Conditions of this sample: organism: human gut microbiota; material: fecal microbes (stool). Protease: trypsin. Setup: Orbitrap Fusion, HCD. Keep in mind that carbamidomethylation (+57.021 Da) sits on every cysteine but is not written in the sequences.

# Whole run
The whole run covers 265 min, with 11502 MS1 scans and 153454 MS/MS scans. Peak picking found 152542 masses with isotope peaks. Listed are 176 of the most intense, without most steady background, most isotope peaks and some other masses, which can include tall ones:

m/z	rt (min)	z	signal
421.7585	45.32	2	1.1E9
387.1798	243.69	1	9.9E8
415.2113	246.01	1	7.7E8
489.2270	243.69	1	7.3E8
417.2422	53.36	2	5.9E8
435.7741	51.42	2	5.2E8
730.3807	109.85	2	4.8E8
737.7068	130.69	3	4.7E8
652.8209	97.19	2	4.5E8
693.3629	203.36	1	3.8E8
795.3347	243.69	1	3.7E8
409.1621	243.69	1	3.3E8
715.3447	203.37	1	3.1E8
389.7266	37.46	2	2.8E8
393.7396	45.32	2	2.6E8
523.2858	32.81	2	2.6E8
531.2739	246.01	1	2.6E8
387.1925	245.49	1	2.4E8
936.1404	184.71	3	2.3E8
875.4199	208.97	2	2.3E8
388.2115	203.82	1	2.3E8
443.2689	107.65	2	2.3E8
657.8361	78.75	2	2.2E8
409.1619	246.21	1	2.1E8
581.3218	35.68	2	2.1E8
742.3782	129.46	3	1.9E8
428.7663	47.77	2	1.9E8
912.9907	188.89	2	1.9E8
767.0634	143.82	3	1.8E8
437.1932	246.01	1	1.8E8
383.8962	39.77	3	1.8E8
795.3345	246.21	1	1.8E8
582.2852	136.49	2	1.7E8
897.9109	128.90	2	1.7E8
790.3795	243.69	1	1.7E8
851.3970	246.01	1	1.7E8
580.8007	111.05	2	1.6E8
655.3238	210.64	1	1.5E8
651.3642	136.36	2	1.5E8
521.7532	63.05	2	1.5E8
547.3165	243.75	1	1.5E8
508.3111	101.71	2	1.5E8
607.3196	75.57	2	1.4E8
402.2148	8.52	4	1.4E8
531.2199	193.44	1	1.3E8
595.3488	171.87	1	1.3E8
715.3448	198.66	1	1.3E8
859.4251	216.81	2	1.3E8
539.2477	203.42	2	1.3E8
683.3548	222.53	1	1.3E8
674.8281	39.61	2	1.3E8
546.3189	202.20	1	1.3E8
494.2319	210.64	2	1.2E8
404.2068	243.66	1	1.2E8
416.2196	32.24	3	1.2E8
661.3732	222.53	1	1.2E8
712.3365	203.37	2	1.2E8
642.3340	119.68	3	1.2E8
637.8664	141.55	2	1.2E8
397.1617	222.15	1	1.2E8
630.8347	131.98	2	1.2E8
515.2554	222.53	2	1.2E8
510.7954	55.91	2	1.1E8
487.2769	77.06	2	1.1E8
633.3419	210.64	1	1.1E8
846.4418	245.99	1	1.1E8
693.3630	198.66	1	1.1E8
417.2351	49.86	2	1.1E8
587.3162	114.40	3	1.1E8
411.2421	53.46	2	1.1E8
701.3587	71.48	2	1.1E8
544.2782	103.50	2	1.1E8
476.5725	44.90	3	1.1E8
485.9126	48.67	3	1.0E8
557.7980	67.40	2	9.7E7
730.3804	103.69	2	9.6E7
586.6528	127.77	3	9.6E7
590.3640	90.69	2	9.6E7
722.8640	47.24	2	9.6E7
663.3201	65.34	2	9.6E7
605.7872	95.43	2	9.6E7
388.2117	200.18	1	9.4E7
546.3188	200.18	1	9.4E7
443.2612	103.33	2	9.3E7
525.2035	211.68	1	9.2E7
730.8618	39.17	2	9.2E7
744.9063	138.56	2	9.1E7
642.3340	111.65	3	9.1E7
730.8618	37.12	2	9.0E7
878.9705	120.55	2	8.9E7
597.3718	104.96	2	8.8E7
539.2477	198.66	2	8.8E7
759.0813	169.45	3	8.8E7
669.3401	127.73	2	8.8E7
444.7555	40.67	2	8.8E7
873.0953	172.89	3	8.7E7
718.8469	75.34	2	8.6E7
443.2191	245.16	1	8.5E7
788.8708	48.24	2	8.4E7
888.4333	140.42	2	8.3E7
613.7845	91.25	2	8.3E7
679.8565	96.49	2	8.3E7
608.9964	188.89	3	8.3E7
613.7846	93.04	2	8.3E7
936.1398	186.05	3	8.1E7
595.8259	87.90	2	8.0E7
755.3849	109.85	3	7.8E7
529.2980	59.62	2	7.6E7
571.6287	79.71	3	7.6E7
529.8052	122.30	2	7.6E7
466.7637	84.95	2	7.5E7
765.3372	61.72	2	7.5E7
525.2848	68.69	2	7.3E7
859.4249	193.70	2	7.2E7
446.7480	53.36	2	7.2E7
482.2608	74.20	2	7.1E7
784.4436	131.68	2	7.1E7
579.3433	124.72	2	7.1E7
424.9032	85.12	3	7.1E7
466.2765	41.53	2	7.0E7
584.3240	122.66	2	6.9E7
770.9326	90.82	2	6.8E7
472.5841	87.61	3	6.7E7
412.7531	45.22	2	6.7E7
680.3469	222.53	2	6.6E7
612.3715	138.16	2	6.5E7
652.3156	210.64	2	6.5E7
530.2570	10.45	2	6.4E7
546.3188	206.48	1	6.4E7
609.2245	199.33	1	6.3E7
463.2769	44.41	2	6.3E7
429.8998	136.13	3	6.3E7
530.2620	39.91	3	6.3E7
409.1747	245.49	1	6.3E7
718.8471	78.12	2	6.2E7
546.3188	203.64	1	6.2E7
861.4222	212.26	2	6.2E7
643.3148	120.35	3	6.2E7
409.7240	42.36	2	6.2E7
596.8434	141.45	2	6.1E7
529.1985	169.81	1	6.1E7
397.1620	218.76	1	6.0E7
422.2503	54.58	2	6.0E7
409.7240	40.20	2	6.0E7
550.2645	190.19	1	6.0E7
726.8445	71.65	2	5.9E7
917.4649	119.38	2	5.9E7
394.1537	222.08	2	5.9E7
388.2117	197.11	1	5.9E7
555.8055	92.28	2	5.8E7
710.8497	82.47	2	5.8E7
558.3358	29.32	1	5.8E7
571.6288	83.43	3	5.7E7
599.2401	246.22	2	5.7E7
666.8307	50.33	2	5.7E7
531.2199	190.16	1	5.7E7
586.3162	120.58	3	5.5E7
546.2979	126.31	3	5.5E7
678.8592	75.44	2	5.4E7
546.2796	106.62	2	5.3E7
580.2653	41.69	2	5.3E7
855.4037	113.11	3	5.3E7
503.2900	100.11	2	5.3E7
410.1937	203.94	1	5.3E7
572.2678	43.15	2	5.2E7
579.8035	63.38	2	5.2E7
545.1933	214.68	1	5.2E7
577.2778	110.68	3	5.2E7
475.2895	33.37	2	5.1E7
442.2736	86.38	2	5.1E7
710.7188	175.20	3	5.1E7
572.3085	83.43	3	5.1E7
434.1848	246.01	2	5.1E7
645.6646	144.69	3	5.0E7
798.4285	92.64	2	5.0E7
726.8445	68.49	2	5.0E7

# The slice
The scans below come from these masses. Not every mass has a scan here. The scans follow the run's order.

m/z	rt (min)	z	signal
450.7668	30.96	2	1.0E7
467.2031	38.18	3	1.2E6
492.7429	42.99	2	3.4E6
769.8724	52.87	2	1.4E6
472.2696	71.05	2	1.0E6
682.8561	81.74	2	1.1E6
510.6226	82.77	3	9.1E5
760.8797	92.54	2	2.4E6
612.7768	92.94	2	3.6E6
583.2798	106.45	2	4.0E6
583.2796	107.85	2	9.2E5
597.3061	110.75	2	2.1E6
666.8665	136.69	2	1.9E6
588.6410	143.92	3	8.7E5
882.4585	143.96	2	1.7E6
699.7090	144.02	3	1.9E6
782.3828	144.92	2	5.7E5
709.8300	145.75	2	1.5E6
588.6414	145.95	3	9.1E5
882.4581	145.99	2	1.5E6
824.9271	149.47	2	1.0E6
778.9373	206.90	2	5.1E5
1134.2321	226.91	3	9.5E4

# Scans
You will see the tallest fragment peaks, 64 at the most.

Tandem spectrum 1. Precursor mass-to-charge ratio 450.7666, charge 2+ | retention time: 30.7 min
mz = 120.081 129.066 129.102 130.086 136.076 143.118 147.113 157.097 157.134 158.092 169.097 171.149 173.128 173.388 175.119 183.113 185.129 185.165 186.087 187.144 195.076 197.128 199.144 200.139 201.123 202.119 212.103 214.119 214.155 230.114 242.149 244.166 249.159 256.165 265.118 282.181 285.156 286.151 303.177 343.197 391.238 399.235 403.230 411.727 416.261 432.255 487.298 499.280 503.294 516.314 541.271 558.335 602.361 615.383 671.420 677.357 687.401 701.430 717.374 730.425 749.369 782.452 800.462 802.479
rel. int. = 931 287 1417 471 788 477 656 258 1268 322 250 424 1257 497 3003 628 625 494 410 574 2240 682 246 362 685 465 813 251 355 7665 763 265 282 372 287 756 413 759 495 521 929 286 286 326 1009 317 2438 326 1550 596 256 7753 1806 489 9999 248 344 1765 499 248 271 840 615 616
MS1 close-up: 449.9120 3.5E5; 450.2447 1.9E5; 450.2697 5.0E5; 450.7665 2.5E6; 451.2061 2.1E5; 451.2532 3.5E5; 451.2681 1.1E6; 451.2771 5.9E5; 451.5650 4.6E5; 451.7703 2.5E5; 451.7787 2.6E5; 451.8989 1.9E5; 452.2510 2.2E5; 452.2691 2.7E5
Peptide call: TQIAALQR (confidence 0.99)
Fragment matches: {"175.119": "y1", "303.177": "y2", "416.261": "y3", "487.298": "y4", "558.335": "y5", "671.420": "y6", "230.114": "b2", "343.197": "b3", "158.092": "y1-NH3", "286.151": "y2-NH3", "399.235": "y3-NH3", "782.452": "y7-NH3", "212.103": "b2-H2O", "202.119": "a2", "157.134": "int. IA-CO", "185.129": "int. IA", "214.155": "int. QI-CO", "242.149": "int. QI", "256.165": "int. IAA"}

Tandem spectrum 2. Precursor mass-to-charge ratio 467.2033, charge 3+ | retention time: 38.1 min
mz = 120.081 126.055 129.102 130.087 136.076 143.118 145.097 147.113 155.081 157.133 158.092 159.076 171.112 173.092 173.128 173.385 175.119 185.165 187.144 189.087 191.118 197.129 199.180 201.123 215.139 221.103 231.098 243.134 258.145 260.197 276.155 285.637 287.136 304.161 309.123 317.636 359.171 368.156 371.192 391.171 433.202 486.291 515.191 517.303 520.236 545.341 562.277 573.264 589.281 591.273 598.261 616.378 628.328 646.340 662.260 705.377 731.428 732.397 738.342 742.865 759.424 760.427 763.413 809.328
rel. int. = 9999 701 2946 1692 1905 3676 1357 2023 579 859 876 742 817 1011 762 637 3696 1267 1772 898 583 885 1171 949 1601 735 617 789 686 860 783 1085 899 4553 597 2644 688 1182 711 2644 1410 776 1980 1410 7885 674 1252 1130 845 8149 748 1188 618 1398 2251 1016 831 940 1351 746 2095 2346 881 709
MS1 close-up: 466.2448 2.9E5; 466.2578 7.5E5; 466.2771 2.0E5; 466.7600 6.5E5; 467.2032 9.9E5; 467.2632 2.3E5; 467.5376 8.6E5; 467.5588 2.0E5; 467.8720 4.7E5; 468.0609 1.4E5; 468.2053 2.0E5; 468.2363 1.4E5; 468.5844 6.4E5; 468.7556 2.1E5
Peptide call: no confident match

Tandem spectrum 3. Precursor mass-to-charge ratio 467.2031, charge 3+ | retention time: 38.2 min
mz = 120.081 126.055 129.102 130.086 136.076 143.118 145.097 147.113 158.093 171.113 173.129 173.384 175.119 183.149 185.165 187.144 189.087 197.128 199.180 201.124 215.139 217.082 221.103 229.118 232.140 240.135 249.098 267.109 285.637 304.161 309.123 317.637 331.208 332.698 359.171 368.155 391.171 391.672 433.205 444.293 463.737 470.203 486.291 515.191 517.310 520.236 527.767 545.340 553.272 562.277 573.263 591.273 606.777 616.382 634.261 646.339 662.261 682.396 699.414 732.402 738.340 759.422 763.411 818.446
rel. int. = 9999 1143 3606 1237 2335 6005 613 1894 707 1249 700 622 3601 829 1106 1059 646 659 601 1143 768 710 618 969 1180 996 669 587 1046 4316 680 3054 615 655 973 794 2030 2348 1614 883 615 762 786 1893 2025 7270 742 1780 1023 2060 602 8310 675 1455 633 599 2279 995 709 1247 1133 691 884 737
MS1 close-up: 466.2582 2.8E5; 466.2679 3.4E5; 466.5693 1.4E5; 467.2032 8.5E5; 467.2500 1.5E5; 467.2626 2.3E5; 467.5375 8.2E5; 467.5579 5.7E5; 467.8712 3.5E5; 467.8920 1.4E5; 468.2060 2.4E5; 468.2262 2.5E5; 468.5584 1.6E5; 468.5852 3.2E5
Peptide call: unknown

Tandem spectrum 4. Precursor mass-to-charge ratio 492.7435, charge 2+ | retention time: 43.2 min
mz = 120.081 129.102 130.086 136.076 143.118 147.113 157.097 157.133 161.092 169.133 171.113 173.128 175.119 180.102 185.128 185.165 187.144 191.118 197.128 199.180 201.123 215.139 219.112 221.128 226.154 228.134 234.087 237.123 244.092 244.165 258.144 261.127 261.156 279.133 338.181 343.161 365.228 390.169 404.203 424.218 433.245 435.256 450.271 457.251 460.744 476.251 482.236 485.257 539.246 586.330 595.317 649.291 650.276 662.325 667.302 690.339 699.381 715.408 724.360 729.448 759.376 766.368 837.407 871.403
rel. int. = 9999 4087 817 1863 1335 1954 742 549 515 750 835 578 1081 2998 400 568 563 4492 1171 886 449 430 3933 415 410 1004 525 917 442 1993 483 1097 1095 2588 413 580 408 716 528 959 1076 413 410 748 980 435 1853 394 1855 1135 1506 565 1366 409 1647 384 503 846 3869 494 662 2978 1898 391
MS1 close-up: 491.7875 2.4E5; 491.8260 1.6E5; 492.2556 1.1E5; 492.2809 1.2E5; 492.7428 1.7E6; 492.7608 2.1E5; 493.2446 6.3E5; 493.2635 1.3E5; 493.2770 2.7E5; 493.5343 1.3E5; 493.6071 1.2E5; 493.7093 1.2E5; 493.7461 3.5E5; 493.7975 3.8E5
Peptide call: FAVQDYNK (confidence 0.99)
Fragment matches: {"147.113": "y1", "261.156": "y2", "424.218": "y3", "539.246": "y4", "667.302": "y5", "766.368": "y6", "837.407": "y7", "219.112": "b2", "129.102": "y1-H2O", "130.086": "y1-NH3", "649.291": "y5-H2O", "650.276": "y5-NH3", "191.118": "a2", "143.118": "int. AV-CO", "171.113": "int. AV", "228.134": "int. VQ", "244.092": "int. QD", "343.161": "int. VQD", "120.081": "imm. F", "136.076": "imm. Y"}

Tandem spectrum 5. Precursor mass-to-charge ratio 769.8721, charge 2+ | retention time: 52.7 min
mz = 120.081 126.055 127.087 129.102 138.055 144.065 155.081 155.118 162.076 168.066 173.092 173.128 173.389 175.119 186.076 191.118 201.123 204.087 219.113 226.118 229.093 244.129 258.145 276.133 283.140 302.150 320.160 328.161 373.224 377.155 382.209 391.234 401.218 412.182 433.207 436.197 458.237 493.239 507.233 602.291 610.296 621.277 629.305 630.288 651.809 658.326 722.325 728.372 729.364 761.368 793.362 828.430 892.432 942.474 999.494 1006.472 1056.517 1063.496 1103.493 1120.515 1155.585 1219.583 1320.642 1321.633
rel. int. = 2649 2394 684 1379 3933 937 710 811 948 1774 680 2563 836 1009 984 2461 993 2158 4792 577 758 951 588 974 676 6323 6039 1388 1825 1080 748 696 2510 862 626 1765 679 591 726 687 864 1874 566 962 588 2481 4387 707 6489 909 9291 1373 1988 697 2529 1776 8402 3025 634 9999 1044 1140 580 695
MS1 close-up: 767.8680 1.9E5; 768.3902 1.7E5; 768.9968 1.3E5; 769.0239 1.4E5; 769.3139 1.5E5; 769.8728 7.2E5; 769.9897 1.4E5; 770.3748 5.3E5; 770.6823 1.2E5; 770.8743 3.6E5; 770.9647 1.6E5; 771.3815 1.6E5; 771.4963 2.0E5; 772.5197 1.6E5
Peptide call: FATVGGNVATNAGGM[+15.9949]R (confidence 0.99)
Fragment matches: {"175.119": "y1", "436.197": "y4", "507.233": "y5", "621.277": "y6", "722.325": "y7", "793.362": "y8", "892.432": "y9", "1006.472": "y10", "1063.496": "y11", "1120.515": "y12", "1219.583": "y13", "610.296": "y13^2", "1320.642": "y14", "219.113": "b2", "320.160": "b3", "658.326": "y7-CH4SO", "828.430": "y9-CH4SO", "942.474": "y10-CH4SO", "999.494": "y11-CH4SO", "1056.517": "y12-CH4SO", "1103.493": "y12-NH3", "1155.585": "y13-CH4SO", "651.809": "y14-H2O^2", "302.150": "b3-H2O", "401.218": "b4-H2O", "458.237": "b5-H2O", "629.305": "b7-H2O", "630.288": "b7-NH3", "728.372": "b8-H2O", "729.364": "b8-NH3", "191.118": "a2", "155.081": "int. AT-H2O", "173.092": "int. AT", "173.128": "int. TV-CO", "201.123": "int. TV", "229.093": "int. GGN", "258.145": "int. TVG", "328.161": "int. VGGN", "120.081": "imm. F"}

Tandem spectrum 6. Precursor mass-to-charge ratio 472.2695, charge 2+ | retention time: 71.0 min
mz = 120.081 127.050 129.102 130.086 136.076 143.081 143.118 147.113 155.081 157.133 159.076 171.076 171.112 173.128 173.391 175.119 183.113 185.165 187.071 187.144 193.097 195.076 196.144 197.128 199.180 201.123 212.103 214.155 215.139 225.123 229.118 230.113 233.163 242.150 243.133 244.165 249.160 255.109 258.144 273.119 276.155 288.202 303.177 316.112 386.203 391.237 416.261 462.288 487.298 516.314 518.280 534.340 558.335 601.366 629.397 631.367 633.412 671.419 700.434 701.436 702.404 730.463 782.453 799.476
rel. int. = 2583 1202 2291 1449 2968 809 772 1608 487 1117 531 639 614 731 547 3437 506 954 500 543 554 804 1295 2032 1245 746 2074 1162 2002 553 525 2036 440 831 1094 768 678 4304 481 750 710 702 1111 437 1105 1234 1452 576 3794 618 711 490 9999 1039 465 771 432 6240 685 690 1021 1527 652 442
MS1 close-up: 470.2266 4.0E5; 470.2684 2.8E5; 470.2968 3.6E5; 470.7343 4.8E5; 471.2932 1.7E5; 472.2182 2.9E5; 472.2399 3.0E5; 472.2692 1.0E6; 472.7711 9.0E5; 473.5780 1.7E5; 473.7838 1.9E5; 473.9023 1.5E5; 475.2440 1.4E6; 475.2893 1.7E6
Relative to scan 1, this peptide measures about 43.01 Da heavier. Shared peaks include scan 1's y1, y2, y3, y4, y5 and y6. Shifted by that mass: that scan's b2 to 273.119, b3 to 386.203.
Peptide call: [+43.0058]-TQIAALQR (confidence 0.90)
Fragment matches: {"175.119": "y1", "303.177": "y2", "416.261": "y3", "487.298": "y4", "558.335": "y5", "671.419": "y6", "799.476": "y7", "273.119": "b2", "386.203": "b3", "782.453": "y7-NH3", "255.109": "b2-H2O"}

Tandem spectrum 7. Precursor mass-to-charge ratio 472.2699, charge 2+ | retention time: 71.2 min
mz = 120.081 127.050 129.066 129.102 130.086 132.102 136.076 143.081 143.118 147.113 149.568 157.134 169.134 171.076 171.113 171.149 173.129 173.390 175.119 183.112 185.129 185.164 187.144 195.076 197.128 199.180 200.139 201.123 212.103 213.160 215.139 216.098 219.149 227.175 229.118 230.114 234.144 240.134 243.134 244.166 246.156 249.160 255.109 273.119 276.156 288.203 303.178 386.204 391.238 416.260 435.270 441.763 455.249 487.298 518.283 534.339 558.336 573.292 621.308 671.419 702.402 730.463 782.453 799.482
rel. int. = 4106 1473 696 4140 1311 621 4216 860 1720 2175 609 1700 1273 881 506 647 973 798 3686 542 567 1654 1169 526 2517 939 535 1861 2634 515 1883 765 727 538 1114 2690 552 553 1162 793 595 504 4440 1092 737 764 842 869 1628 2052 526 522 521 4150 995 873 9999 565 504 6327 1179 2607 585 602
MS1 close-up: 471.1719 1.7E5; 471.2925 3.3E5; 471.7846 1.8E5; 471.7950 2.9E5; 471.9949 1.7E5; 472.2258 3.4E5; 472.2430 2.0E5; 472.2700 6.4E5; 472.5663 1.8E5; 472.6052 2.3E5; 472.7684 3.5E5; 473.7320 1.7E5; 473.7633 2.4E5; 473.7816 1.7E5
Same precursor as scan 6 and at about the same time. Shared peaks include that scan's b3, y1, y2, y3, y4, y5, y6 and y7.
Peptide call: [+43.0058]-TQIAALQR (confidence 0.90)
Fragment matches: {"175.119": "y1", "303.178": "y2", "416.260": "y3", "487.298": "y4", "558.336": "y5", "671.419": "y6", "799.482": "y7", "273.119": "b2", "386.204": "b3", "782.453": "y7-NH3", "255.109": "b2-H2O"}

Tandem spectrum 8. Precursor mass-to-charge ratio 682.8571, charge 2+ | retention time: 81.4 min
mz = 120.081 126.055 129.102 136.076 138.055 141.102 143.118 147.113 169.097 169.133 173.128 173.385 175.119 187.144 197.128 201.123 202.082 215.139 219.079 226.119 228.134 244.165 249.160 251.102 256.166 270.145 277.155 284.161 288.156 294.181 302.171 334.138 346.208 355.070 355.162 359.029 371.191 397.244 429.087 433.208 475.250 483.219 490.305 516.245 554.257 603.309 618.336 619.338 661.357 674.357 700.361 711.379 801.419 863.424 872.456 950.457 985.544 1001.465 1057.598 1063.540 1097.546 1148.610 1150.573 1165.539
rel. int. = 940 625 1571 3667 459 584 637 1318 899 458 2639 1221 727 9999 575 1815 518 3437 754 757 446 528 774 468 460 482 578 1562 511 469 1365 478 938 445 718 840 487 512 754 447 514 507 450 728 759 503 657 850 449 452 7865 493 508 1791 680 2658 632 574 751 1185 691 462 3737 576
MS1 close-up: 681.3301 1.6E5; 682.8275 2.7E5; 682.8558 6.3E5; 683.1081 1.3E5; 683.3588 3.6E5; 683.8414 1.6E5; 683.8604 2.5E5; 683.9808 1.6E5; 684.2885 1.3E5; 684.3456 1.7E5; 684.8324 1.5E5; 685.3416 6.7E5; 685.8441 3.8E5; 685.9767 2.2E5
Peptide call: TISLSYPGAEGAAK (confidence 0.99)
Fragment matches: {"147.113": "y1", "346.208": "y4", "475.250": "y5", "603.309": "y7", "700.361": "y8", "863.424": "y9", "950.457": "y10", "1063.540": "y11", "1150.573": "y12", "215.139": "b2", "302.171": "b3", "129.102": "y1-H2O", "201.123": "y2-NH3", "197.128": "b2-H2O", "284.161": "b3-H2O", "397.244": "b4-H2O", "801.419": "b8-H2O", "872.456": "b9-H2O", "187.144": "a2", "226.119": "int. PGA", "251.102": "int. SY", "270.145": "int. SLS-H2O", "288.156": "int. SLS", "355.162": "int. PGAE", "483.219": "int. PGAEGA", "136.076": "imm. Y"}

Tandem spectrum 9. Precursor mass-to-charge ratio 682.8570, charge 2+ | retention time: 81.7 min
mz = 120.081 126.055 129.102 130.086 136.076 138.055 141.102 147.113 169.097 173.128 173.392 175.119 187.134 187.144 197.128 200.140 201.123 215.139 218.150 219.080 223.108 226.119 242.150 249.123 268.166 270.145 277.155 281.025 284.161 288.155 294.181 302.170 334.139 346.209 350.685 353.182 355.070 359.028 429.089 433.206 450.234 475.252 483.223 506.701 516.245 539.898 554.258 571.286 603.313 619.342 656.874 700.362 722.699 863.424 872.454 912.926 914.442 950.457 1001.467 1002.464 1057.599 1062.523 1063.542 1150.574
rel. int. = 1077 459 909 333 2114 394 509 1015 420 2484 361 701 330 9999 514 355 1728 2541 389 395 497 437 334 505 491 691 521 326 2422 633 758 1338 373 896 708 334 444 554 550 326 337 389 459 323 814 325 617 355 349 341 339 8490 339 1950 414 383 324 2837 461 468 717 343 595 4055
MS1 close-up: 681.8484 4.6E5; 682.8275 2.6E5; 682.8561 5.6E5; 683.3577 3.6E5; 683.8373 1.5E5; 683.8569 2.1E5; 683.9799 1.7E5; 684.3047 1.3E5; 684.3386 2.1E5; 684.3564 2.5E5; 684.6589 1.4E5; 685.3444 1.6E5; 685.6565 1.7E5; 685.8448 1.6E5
Same precursor as scan 8 and at about the same time. The peaks in common include that scan's y4, y5, y7, y8, y9, y10, y11 and y12.
Peptide call: TISLSYPGAEGAAK (confidence 0.99)
Fragment matches: {"147.113": "y1", "218.150": "y2", "346.209": "y4", "475.252": "y5", "603.313": "y7", "700.362": "y8", "350.685": "y8^2", "863.424": "y9", "950.457": "y10", "1063.542": "y11", "1150.574": "y12", "215.139": "b2", "302.170": "b3", "129.102": "y1-H2O", "130.086": "y1-NH3", "200.140": "y2-H2O", "201.123": "y2-NH3", "197.128": "b2-H2O", "284.161": "b3-H2O", "872.454": "b9-H2O", "187.144": "a2", "226.119": "int. PGA", "270.145": "int. SLS-H2O", "288.155": "int. SLS", "483.223": "int. PGAEGA", "136.076": "imm. Y"}

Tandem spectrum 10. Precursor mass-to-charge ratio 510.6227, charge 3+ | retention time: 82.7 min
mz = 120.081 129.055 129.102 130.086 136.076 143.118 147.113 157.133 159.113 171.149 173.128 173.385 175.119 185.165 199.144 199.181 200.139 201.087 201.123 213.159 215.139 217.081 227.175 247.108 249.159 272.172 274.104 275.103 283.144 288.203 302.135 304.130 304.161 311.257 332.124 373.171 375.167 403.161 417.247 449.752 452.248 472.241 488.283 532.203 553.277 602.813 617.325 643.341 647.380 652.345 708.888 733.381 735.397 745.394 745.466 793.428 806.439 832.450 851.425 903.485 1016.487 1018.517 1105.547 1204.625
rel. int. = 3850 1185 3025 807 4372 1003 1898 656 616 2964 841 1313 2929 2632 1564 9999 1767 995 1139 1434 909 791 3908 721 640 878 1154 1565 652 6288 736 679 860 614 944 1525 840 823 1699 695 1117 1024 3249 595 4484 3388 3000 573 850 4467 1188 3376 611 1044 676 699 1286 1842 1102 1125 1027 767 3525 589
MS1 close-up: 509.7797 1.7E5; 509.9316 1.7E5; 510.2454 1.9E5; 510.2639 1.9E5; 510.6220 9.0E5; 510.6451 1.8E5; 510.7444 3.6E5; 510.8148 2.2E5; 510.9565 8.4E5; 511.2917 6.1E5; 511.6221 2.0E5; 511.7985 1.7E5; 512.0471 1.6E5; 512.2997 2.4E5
Peptide call: IIVVSDAVSKDDLR (confidence 0.99)
Fragment matches: {"175.119": "y1", "288.203": "y2", "733.381": "y6", "832.450": "y7", "903.485": "y8", "452.248": "y8^2", "1018.517": "y9", "1105.547": "y10", "553.277": "y10^2", "1204.625": "y11", "602.813": "y11^2", "652.345": "y12^2", "708.888": "y13^2", "227.175": "b2", "643.341": "y12-H2O^2", "199.181": "a2", "171.149": "int. VV-CO", "185.165": "int. IV-CO", "199.144": "int. VV", "213.159": "int. IV", "274.104": "int. SDA", "302.135": "int. VSD", "373.171": "int. VSDA", "472.241": "int. KDDL"}

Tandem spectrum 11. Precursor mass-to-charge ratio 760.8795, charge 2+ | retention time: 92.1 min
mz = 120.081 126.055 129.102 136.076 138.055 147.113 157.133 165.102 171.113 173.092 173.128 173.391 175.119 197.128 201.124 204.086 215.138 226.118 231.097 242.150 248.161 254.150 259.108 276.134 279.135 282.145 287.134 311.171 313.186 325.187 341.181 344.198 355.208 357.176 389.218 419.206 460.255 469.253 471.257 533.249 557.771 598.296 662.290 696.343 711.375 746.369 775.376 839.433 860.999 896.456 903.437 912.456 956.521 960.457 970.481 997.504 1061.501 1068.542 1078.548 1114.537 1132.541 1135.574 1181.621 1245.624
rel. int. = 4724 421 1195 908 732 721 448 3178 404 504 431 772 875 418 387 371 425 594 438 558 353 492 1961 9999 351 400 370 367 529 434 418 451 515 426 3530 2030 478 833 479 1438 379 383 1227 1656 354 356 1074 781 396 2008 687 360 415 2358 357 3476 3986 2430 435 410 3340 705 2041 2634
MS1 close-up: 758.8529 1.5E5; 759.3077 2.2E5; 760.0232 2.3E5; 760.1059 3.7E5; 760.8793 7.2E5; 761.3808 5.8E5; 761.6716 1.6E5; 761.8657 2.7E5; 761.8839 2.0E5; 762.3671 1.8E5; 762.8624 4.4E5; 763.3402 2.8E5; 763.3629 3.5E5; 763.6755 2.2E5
Peptide call: FQLATGQLENPM[+15.9949]R (confidence 0.99)
Fragment matches: {"175.119": "y1", "419.206": "y3", "533.249": "y4", "662.290": "y5", "775.376": "y6", "903.437": "y7", "960.457": "y8", "1061.501": "y9", "1132.541": "y10", "1245.624": "y11", "276.134": "b2", "389.218": "b3", "460.255": "b4", "355.208": "y3-CH4SO", "469.253": "y4-CH4SO", "598.296": "y5-CH4SO", "711.375": "y6-CH4SO", "839.433": "y7-CH4SO", "896.456": "y8-CH4SO", "997.504": "y9-CH4SO", "1068.542": "y10-CH4SO", "1114.537": "y10-H2O", "557.771": "y10-H2O^2", "1181.621": "y11-CH4SO", "259.108": "b2-NH3", "173.092": "int. AT", "242.150": "int. QL", "287.134": "int. TGQ", "313.186": "int. QLA", "357.176": "int. LEN", "120.081": "imm. F"}

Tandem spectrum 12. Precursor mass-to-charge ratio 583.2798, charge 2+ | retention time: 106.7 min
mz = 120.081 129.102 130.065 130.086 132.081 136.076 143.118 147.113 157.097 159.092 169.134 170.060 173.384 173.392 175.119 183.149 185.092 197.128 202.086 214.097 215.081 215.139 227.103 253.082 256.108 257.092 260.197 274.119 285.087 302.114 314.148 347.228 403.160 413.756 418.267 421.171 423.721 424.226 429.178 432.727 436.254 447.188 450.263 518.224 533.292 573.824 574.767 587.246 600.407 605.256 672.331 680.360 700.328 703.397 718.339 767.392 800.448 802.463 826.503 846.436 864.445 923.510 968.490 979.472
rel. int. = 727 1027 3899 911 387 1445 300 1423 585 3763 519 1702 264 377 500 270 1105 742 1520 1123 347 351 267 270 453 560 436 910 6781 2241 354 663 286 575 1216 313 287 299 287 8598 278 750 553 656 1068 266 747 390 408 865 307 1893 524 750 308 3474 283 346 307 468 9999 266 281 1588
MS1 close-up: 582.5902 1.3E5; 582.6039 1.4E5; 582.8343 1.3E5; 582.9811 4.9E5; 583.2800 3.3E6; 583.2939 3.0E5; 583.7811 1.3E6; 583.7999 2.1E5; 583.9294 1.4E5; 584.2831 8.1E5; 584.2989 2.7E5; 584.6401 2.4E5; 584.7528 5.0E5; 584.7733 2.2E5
Peptide call: WDPSFDASIK (confidence 0.99)
Fragment matches: {"147.113": "y1", "260.197": "y2", "347.228": "y3", "418.267": "y4", "533.292": "y5", "680.360": "y6", "767.392": "y7", "864.445": "y8", "432.727": "y8^2", "979.472": "y9", "302.114": "b2", "129.102": "y1-H2O", "130.086": "y1-NH3", "846.436": "y8-H2O", "423.721": "y8-H2O^2", "274.119": "a2", "574.767": "precursor-NH3^2", "157.097": "int. PS-CO", "185.092": "int. PS", "421.171": "int. SFDA", "447.188": "int. DPSF", "518.224": "int. PSFDA", "605.256": "int. PSFDAS", "120.081": "imm. F", "159.092": "imm. W", "424.226": "y8-H2O^2 13C"}

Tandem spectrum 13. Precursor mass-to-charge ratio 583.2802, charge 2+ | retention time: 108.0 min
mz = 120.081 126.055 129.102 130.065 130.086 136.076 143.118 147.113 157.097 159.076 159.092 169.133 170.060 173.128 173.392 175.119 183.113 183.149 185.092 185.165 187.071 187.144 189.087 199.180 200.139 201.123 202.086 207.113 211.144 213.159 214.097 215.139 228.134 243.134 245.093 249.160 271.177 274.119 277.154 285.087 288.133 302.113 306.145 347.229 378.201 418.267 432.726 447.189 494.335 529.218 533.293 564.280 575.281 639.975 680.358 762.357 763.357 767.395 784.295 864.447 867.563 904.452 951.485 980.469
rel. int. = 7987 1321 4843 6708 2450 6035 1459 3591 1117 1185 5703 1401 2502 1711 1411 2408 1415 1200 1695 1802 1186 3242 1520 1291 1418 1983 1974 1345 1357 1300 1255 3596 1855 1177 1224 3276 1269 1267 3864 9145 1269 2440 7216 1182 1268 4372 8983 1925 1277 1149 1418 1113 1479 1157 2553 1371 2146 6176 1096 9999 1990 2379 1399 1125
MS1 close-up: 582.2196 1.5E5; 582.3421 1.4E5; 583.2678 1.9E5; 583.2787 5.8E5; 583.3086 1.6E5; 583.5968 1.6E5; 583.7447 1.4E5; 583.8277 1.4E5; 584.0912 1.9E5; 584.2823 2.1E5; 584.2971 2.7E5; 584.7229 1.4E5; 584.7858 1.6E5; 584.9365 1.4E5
The same precursor as scan 12. Recurring here: scan 12's y1, y3, y4, y5, y6, y7, y8 and y8^2.
Peptide call: WDPSFDASIK (confidence 0.99)
Fragment matches: {"147.113": "y1", "347.229": "y3", "418.267": "y4", "533.293": "y5", "680.358": "y6", "767.395": "y7", "864.447": "y8", "432.726": "y8^2", "302.113": "b2", "129.102": "y1-H2O", "130.086": "y1-NH3", "274.119": "a2", "447.189": "int. DPSF", "120.081": "imm. F", "159.092": "imm. W"}

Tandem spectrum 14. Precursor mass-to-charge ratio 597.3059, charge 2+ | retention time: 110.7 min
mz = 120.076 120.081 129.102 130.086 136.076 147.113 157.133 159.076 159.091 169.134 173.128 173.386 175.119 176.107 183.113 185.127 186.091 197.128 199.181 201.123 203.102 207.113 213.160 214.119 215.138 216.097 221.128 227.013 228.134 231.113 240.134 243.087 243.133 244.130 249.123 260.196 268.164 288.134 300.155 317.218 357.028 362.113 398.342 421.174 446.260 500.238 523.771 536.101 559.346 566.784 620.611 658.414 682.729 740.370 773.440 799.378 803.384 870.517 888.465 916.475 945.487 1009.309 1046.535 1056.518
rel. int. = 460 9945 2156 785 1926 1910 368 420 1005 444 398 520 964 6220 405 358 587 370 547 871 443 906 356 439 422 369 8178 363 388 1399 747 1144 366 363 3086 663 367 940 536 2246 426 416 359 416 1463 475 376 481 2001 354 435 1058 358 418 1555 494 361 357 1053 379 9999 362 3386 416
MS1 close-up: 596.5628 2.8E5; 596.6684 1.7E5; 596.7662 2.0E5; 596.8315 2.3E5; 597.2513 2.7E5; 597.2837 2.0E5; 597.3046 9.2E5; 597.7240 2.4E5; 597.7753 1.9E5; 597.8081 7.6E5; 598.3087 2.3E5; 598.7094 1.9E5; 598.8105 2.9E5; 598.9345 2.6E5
Peptide call: FTQEELEGIK (confidence 0.99)
Fragment matches: {"147.113": "y1", "260.196": "y2", "317.218": "y3", "446.260": "y4", "559.346": "y5", "945.487": "y8", "1046.535": "y9", "523.771": "y9^2", "249.123": "b2", "129.102": "y1-H2O", "130.086": "y1-NH3", "231.113": "b2-H2O", "221.128": "a2", "215.138": "int. EL-CO", "243.133": "int. EL", "300.155": "int. LEG", "500.238": "int. QEEL", "120.081": "imm. F"}

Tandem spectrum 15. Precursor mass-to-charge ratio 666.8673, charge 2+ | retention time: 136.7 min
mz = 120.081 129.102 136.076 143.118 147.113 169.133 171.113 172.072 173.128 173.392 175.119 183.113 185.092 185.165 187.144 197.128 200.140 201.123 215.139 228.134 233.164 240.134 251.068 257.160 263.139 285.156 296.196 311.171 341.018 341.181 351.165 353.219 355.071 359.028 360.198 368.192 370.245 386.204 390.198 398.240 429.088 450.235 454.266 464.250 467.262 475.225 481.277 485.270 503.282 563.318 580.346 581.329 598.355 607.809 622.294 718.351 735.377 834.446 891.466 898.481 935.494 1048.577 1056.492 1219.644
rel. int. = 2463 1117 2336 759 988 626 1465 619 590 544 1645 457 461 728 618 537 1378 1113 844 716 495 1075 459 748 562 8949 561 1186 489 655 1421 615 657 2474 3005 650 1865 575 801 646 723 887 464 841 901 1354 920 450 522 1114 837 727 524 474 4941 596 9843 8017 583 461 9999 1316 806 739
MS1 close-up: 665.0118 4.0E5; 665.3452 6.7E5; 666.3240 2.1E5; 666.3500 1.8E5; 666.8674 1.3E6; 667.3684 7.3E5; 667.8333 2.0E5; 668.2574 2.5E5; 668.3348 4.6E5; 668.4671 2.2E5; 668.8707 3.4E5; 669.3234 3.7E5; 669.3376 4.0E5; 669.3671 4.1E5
Peptide call: LGNLTVIFDANR (confidence 0.99)
Fragment matches: {"175.119": "y1", "360.198": "y3", "475.225": "y4", "622.294": "y5", "735.377": "y6", "368.192": "y6^2", "834.446": "y7", "935.494": "y8", "1048.577": "y9", "1219.644": "y11", "171.113": "b2", "285.156": "b3", "398.240": "b4", "598.355": "b6", "718.351": "y6-NH3", "481.277": "b5-H2O", "580.346": "b6-H2O", "581.329": "b6-NH3", "143.118": "a2", "257.160": "a3", "370.245": "a4", "172.072": "int. GN", "173.128": "int. TV-CO", "183.113": "int. TV-H2O", "187.144": "int. LT-CO", "197.128": "int. LT-H2O", "200.140": "int. NL-CO", "201.123": "int. TV", "215.139": "int. LT", "228.134": "int. NL", "386.204": "int. GNLT", "120.081": "imm. F"}

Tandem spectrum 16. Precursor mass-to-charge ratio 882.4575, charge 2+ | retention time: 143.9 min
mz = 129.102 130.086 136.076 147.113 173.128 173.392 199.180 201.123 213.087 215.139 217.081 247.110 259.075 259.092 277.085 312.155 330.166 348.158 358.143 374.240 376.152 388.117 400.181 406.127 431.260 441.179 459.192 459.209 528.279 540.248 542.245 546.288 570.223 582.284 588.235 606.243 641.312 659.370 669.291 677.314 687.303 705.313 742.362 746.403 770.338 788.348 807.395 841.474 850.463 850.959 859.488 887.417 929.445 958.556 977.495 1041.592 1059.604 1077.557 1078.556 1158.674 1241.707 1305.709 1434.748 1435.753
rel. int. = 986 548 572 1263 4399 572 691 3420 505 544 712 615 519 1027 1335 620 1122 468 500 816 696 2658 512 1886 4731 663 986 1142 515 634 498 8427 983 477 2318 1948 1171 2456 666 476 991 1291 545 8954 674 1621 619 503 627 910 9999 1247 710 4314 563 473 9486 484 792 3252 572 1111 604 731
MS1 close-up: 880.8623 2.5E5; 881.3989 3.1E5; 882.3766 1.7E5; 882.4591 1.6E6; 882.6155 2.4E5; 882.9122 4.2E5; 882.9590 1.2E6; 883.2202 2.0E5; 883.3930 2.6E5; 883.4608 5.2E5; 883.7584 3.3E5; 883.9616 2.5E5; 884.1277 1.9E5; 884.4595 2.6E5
Peptide call: SLEEM[+15.9949]VTVLSIDGGGIK (confidence 0.99)
Fragment matches: {"147.113": "y1", "374.240": "y4", "431.260": "y5", "546.288": "y6", "659.370": "y7", "746.403": "y8", "859.488": "y9", "958.556": "y10", "1059.604": "y11", "1158.674": "y12", "1305.709": "y13", "1434.748": "y14", "201.123": "b2", "330.166": "b3", "459.209": "b4", "606.243": "b5", "705.313": "b6", "129.102": "y1-H2O", "130.086": "y1-NH3", "528.279": "y6-H2O", "841.474": "y9-H2O", "1041.592": "y11-H2O", "1241.707": "y13-CH4SO", "312.155": "b3-H2O", "542.245": "b5-CH4SO", "588.235": "b5-H2O", "641.312": "b6-CH4SO", "687.303": "b6-H2O", "742.362": "b7-CH4SO", "788.348": "b7-H2O", "887.417": "b8-H2O", "173.128": "a2", "677.314": "a6", "850.463": "precursor-CH4SO^2", "247.110": "int. M[+15.9949]V", "259.075": "int. EM[+15.9949]-H2O", "259.092": "int. EE", "277.085": "int. EM[+15.9949]", "348.158": "int. M[+15.9949]VT", "358.143": "int. EM[+15.9949]V-H2O", "376.152": "int. EM[+15.9949]V", "388.117": "int. EEM[+15.9949]-H2O", "406.127": "int. EEM[+15.9949]", "850.959": "precursor-CH4SO^2 13C", "1435.753": "y14 13C"}

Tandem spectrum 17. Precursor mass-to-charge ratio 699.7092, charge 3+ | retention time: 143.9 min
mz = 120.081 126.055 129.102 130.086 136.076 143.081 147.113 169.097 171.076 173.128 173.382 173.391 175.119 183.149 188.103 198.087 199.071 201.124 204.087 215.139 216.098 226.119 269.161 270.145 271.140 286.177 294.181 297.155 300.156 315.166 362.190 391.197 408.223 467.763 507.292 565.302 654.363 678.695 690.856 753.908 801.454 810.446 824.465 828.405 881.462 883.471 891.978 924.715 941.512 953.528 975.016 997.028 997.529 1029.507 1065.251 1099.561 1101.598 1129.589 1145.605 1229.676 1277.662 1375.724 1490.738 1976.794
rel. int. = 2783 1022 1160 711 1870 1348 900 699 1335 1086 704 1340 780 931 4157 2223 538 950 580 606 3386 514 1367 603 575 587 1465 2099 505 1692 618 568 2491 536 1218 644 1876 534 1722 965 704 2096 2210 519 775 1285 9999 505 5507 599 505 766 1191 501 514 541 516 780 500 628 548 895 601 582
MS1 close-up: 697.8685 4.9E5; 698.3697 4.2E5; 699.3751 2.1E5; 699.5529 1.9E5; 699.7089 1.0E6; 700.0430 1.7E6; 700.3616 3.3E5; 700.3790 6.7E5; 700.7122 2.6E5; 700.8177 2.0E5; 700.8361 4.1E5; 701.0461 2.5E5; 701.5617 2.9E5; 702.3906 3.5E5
Peptide call: NTVYLRPETAQGIFVNFK (confidence 0.99)
Fragment matches: {"147.113": "y1", "294.181": "y2", "408.223": "y3", "507.292": "y4", "654.363": "y5", "824.465": "y7", "753.908": "y13^2", "810.446": "y14^2", "891.978": "y15^2", "941.512": "y16^2", "216.098": "b2", "315.166": "b3", "129.102": "y1-H2O", "130.086": "y1-NH3", "391.197": "y3-NH3", "883.471": "y15-NH3^2", "198.087": "b2-H2O", "199.071": "b2-NH3", "297.155": "b3-H2O", "188.103": "a2", "173.128": "int. TV-CO", "201.124": "int. TV", "120.081": "imm. F", "136.076": "imm. Y"}

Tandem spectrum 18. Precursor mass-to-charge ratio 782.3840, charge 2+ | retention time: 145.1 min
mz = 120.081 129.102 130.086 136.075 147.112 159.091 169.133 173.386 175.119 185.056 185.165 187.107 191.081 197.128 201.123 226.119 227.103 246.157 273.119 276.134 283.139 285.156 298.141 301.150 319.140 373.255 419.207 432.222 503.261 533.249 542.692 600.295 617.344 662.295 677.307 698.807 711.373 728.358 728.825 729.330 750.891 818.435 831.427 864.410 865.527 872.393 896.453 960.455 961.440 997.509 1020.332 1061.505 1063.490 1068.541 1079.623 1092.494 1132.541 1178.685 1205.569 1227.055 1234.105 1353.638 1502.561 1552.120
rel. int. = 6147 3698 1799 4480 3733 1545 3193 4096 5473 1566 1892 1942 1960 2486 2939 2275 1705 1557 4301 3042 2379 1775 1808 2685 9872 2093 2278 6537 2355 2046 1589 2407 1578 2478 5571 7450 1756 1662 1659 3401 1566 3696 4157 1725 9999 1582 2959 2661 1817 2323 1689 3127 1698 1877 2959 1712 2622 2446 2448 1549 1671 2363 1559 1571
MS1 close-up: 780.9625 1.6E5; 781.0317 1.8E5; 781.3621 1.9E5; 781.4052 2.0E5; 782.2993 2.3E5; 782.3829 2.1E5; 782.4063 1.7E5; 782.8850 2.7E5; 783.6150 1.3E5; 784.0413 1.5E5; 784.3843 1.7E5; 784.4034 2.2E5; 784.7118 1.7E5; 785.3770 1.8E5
Against scan 11, this peptide measures about 43.01 Da heavier. Recurring here: scan 11's y1, y3, y4, y5, y8, y9 and y10. Shifted by that mass: that scan's b2 to 319.140, b3 to 432.222, b4 to 503.261.
Peptide call: [+43.0058]-FQLATGQLENPM[+15.9949]R (confidence 0.85) / [+43.0058]-FQLATGQLENP[+15.9949]MR (confidence 0.05)
The doubt is over which residue is modified.
Fragment matches under the best match: {"175.119": "y1", "419.207": "y3", "533.249": "y4", "662.295": "y5", "960.455": "y8", "1061.505": "y9", "1132.541": "y10", "191.081": "b1", "319.140": "b2", "432.222": "b3", "503.261": "b4", "711.373": "y6-CH4SO", "896.453": "y8-CH4SO", "997.509": "y9-CH4SO", "1068.541": "y10-CH4SO", "120.081": "imm. F"}

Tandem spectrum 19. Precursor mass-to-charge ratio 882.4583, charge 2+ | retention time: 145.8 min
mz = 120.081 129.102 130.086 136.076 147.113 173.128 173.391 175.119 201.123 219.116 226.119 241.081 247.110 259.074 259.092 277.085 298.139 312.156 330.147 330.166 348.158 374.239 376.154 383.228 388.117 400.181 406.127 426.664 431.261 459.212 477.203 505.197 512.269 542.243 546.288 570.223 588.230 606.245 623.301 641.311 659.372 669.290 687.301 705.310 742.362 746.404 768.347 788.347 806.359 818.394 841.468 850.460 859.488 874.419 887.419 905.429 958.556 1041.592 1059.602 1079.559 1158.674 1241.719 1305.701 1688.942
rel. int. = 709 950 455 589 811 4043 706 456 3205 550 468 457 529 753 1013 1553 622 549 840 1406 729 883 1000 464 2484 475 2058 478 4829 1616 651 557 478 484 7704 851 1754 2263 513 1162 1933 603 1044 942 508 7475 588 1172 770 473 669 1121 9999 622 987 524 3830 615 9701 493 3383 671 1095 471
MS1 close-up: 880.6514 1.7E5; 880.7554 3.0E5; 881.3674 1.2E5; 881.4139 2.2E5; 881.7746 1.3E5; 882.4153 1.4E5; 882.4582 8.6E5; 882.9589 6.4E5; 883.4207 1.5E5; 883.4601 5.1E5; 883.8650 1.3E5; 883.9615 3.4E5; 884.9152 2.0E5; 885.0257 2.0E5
Same precursor as scan 16, but 2 min later. Shared peaks include that scan's y6, y7, y8, y9, y10, y11, y12 and y13.
Peptide call: SLEEM[+15.9949]VTVLSIDGGGIK (confidence 0.99)
Fragment matches: {"147.113": "y1", "374.239": "y4", "431.261": "y5", "546.288": "y6", "659.372": "y7", "746.404": "y8", "859.488": "y9", "958.556": "y10", "1059.602": "y11", "1158.674": "y12", "1305.701": "y13", "201.123": "b2", "330.166": "b3", "459.212": "b4", "606.245": "b5", "705.310": "b6", "806.359": "b7", "905.429": "b8", "129.102": "y1-H2O", "130.086": "y1-NH3", "1041.592": "y11-H2O", "312.156": "b3-H2O", "542.243": "b5-CH4SO", "588.230": "b5-H2O", "641.311": "b6-CH4SO", "687.301": "b6-H2O", "742.362": "b7-CH4SO", "788.347": "b7-H2O", "887.419": "b8-H2O", "173.128": "a2", "850.460": "precursor-CH4SO^2", "219.116": "int. M[+15.9949]V-CO", "241.081": "int. EE-H2O", "247.110": "int. M[+15.9949]V", "259.074": "int. EM[+15.9949]-H2O", "259.092": "int. EE", "277.085": "int. EM[+15.9949]", "330.147": "int. M[+15.9949]VT-H2O", "348.158": "int. M[+15.9949]VT", "376.154": "int. EM[+15.9949]V", "388.117": "int. EEM[+15.9949]-H2O", "406.127": "int. EEM[+15.9949]", "477.203": "int. EM[+15.9949]VT", "505.197": "int. EEM[+15.9949]V"}

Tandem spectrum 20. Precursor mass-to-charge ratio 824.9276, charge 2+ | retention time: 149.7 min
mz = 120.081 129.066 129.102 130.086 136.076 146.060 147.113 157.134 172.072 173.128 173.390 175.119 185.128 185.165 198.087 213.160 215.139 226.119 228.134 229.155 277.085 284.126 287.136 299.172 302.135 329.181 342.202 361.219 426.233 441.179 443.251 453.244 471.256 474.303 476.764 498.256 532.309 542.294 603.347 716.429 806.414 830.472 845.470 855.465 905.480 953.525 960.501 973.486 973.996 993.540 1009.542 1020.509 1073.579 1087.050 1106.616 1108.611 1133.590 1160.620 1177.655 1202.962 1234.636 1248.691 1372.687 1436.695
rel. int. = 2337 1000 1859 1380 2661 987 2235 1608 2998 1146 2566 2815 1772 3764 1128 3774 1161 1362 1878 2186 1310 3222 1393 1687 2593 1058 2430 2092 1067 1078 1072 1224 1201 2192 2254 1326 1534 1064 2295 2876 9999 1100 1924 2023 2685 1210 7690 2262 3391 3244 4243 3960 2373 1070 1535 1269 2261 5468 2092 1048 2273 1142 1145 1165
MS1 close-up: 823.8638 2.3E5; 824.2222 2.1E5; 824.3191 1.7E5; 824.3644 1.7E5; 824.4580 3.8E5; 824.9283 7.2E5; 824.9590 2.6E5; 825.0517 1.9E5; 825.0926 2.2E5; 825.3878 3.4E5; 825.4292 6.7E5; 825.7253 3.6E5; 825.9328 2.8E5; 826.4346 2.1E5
Peptide call: VLEM[+15.9949]SIDELELSVR (confidence 0.99)
Fragment matches: {"175.119": "y1", "361.219": "y3", "474.303": "y4", "603.347": "y5", "716.429": "y6", "845.470": "y7", "960.501": "y8", "1073.579": "y9", "1160.620": "y10", "1436.695": "y12", "213.160": "b2", "342.202": "b3", "1372.687": "y12-CH4SO", "185.165": "a2", "443.251": "int. LELS"}

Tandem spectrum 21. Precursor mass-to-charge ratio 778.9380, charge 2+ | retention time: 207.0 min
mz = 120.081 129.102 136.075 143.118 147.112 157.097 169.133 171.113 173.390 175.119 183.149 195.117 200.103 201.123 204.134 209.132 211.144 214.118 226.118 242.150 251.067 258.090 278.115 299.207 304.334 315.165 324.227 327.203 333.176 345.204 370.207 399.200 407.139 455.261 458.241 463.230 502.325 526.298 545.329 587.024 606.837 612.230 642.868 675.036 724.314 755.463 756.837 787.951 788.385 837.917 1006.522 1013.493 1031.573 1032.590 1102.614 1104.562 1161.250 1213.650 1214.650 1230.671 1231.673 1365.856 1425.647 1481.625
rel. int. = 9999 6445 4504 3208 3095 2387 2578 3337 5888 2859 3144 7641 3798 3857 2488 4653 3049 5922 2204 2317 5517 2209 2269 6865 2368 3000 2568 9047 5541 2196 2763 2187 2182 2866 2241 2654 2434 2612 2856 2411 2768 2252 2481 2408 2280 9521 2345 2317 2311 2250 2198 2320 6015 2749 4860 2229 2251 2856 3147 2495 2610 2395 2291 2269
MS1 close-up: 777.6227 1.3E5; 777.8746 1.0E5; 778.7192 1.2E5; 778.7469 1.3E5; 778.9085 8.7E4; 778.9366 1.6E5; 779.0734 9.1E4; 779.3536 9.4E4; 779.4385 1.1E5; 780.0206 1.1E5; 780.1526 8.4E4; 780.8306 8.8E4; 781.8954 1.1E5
Peptide call: [+43.0058]-LGIQAFEPILVEGK (confidence 0.90)
Fragment matches: {"147.112": "y1", "204.134": "y2", "333.176": "y3", "545.329": "y5", "755.463": "y7", "1031.573": "y9", "1102.614": "y10", "1230.671": "y11", "157.097": "b1", "214.118": "b2", "327.203": "b3", "455.261": "b4", "526.298": "b5", "315.165": "y3-H2O", "1213.650": "y11-NH3", "606.837": "y11-H2O^2", "129.102": "a1", "299.207": "a3", "143.118": "int. GI-CO", "171.113": "int. GI", "183.149": "int. PI-CO", "200.103": "int. QA", "211.144": "int. PI", "242.150": "int. IQ", "324.227": "int. PIL", "370.207": "int. GIQA", "120.081": "imm. F", "1214.650": "y11-NH3 13C", "1231.673": "y11 13C"}

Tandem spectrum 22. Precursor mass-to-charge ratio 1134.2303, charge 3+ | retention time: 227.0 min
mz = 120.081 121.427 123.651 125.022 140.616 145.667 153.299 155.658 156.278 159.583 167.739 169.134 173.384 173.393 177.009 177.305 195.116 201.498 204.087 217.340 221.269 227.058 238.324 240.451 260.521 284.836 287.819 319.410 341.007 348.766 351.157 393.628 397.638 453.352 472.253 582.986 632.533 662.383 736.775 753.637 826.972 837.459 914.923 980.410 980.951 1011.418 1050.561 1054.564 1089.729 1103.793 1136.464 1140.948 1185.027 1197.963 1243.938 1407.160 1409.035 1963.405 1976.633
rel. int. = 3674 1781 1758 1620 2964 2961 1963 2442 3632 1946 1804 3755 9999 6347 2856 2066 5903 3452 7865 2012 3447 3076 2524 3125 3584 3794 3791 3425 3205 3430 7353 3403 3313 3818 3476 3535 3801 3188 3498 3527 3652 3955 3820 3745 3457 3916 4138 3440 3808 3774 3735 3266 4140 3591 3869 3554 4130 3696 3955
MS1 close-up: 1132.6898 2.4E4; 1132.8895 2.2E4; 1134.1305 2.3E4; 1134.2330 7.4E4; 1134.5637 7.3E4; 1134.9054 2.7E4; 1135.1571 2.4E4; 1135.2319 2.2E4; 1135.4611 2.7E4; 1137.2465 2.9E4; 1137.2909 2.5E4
Peptide call: unidentified

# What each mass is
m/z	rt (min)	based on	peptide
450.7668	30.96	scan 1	TQIAALQR
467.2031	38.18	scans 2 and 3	unknown
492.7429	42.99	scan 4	FAVQDYNK
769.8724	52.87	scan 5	FATVGGNVATNAGGM[+15.9949]R
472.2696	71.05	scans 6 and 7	[+43.0058]-TQIAALQR
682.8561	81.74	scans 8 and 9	TISLSYPGAEGAAK
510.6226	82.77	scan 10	IIVVSDAVSKDDLR
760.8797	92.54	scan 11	FQLATGQLENPM[+15.9949]R
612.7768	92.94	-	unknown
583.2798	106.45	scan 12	WDPSFDASIK
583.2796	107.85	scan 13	WDPSFDASIK
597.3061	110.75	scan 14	FTQEELEGIK
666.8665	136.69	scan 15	LGNLTVIFDANR
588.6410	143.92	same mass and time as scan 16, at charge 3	SLEEM[+15.9949]VTVLSIDGGGIK
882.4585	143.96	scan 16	SLEEM[+15.9949]VTVLSIDGGGIK
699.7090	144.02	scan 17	NTVYLRPETAQGIFVNFK
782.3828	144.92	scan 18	[+43.0058]-FQLATGQLENPM[+15.9949]R (site uncertain)
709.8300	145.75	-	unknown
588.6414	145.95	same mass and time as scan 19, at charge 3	SLEEM[+15.9949]VTVLSIDGGGIK
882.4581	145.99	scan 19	SLEEM[+15.9949]VTVLSIDGGGIK
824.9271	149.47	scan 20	VLEM[+15.9949]SIDELELSVR
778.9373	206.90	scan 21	[+43.0058]-LGIQAFEPILVEGK
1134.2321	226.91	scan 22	unknown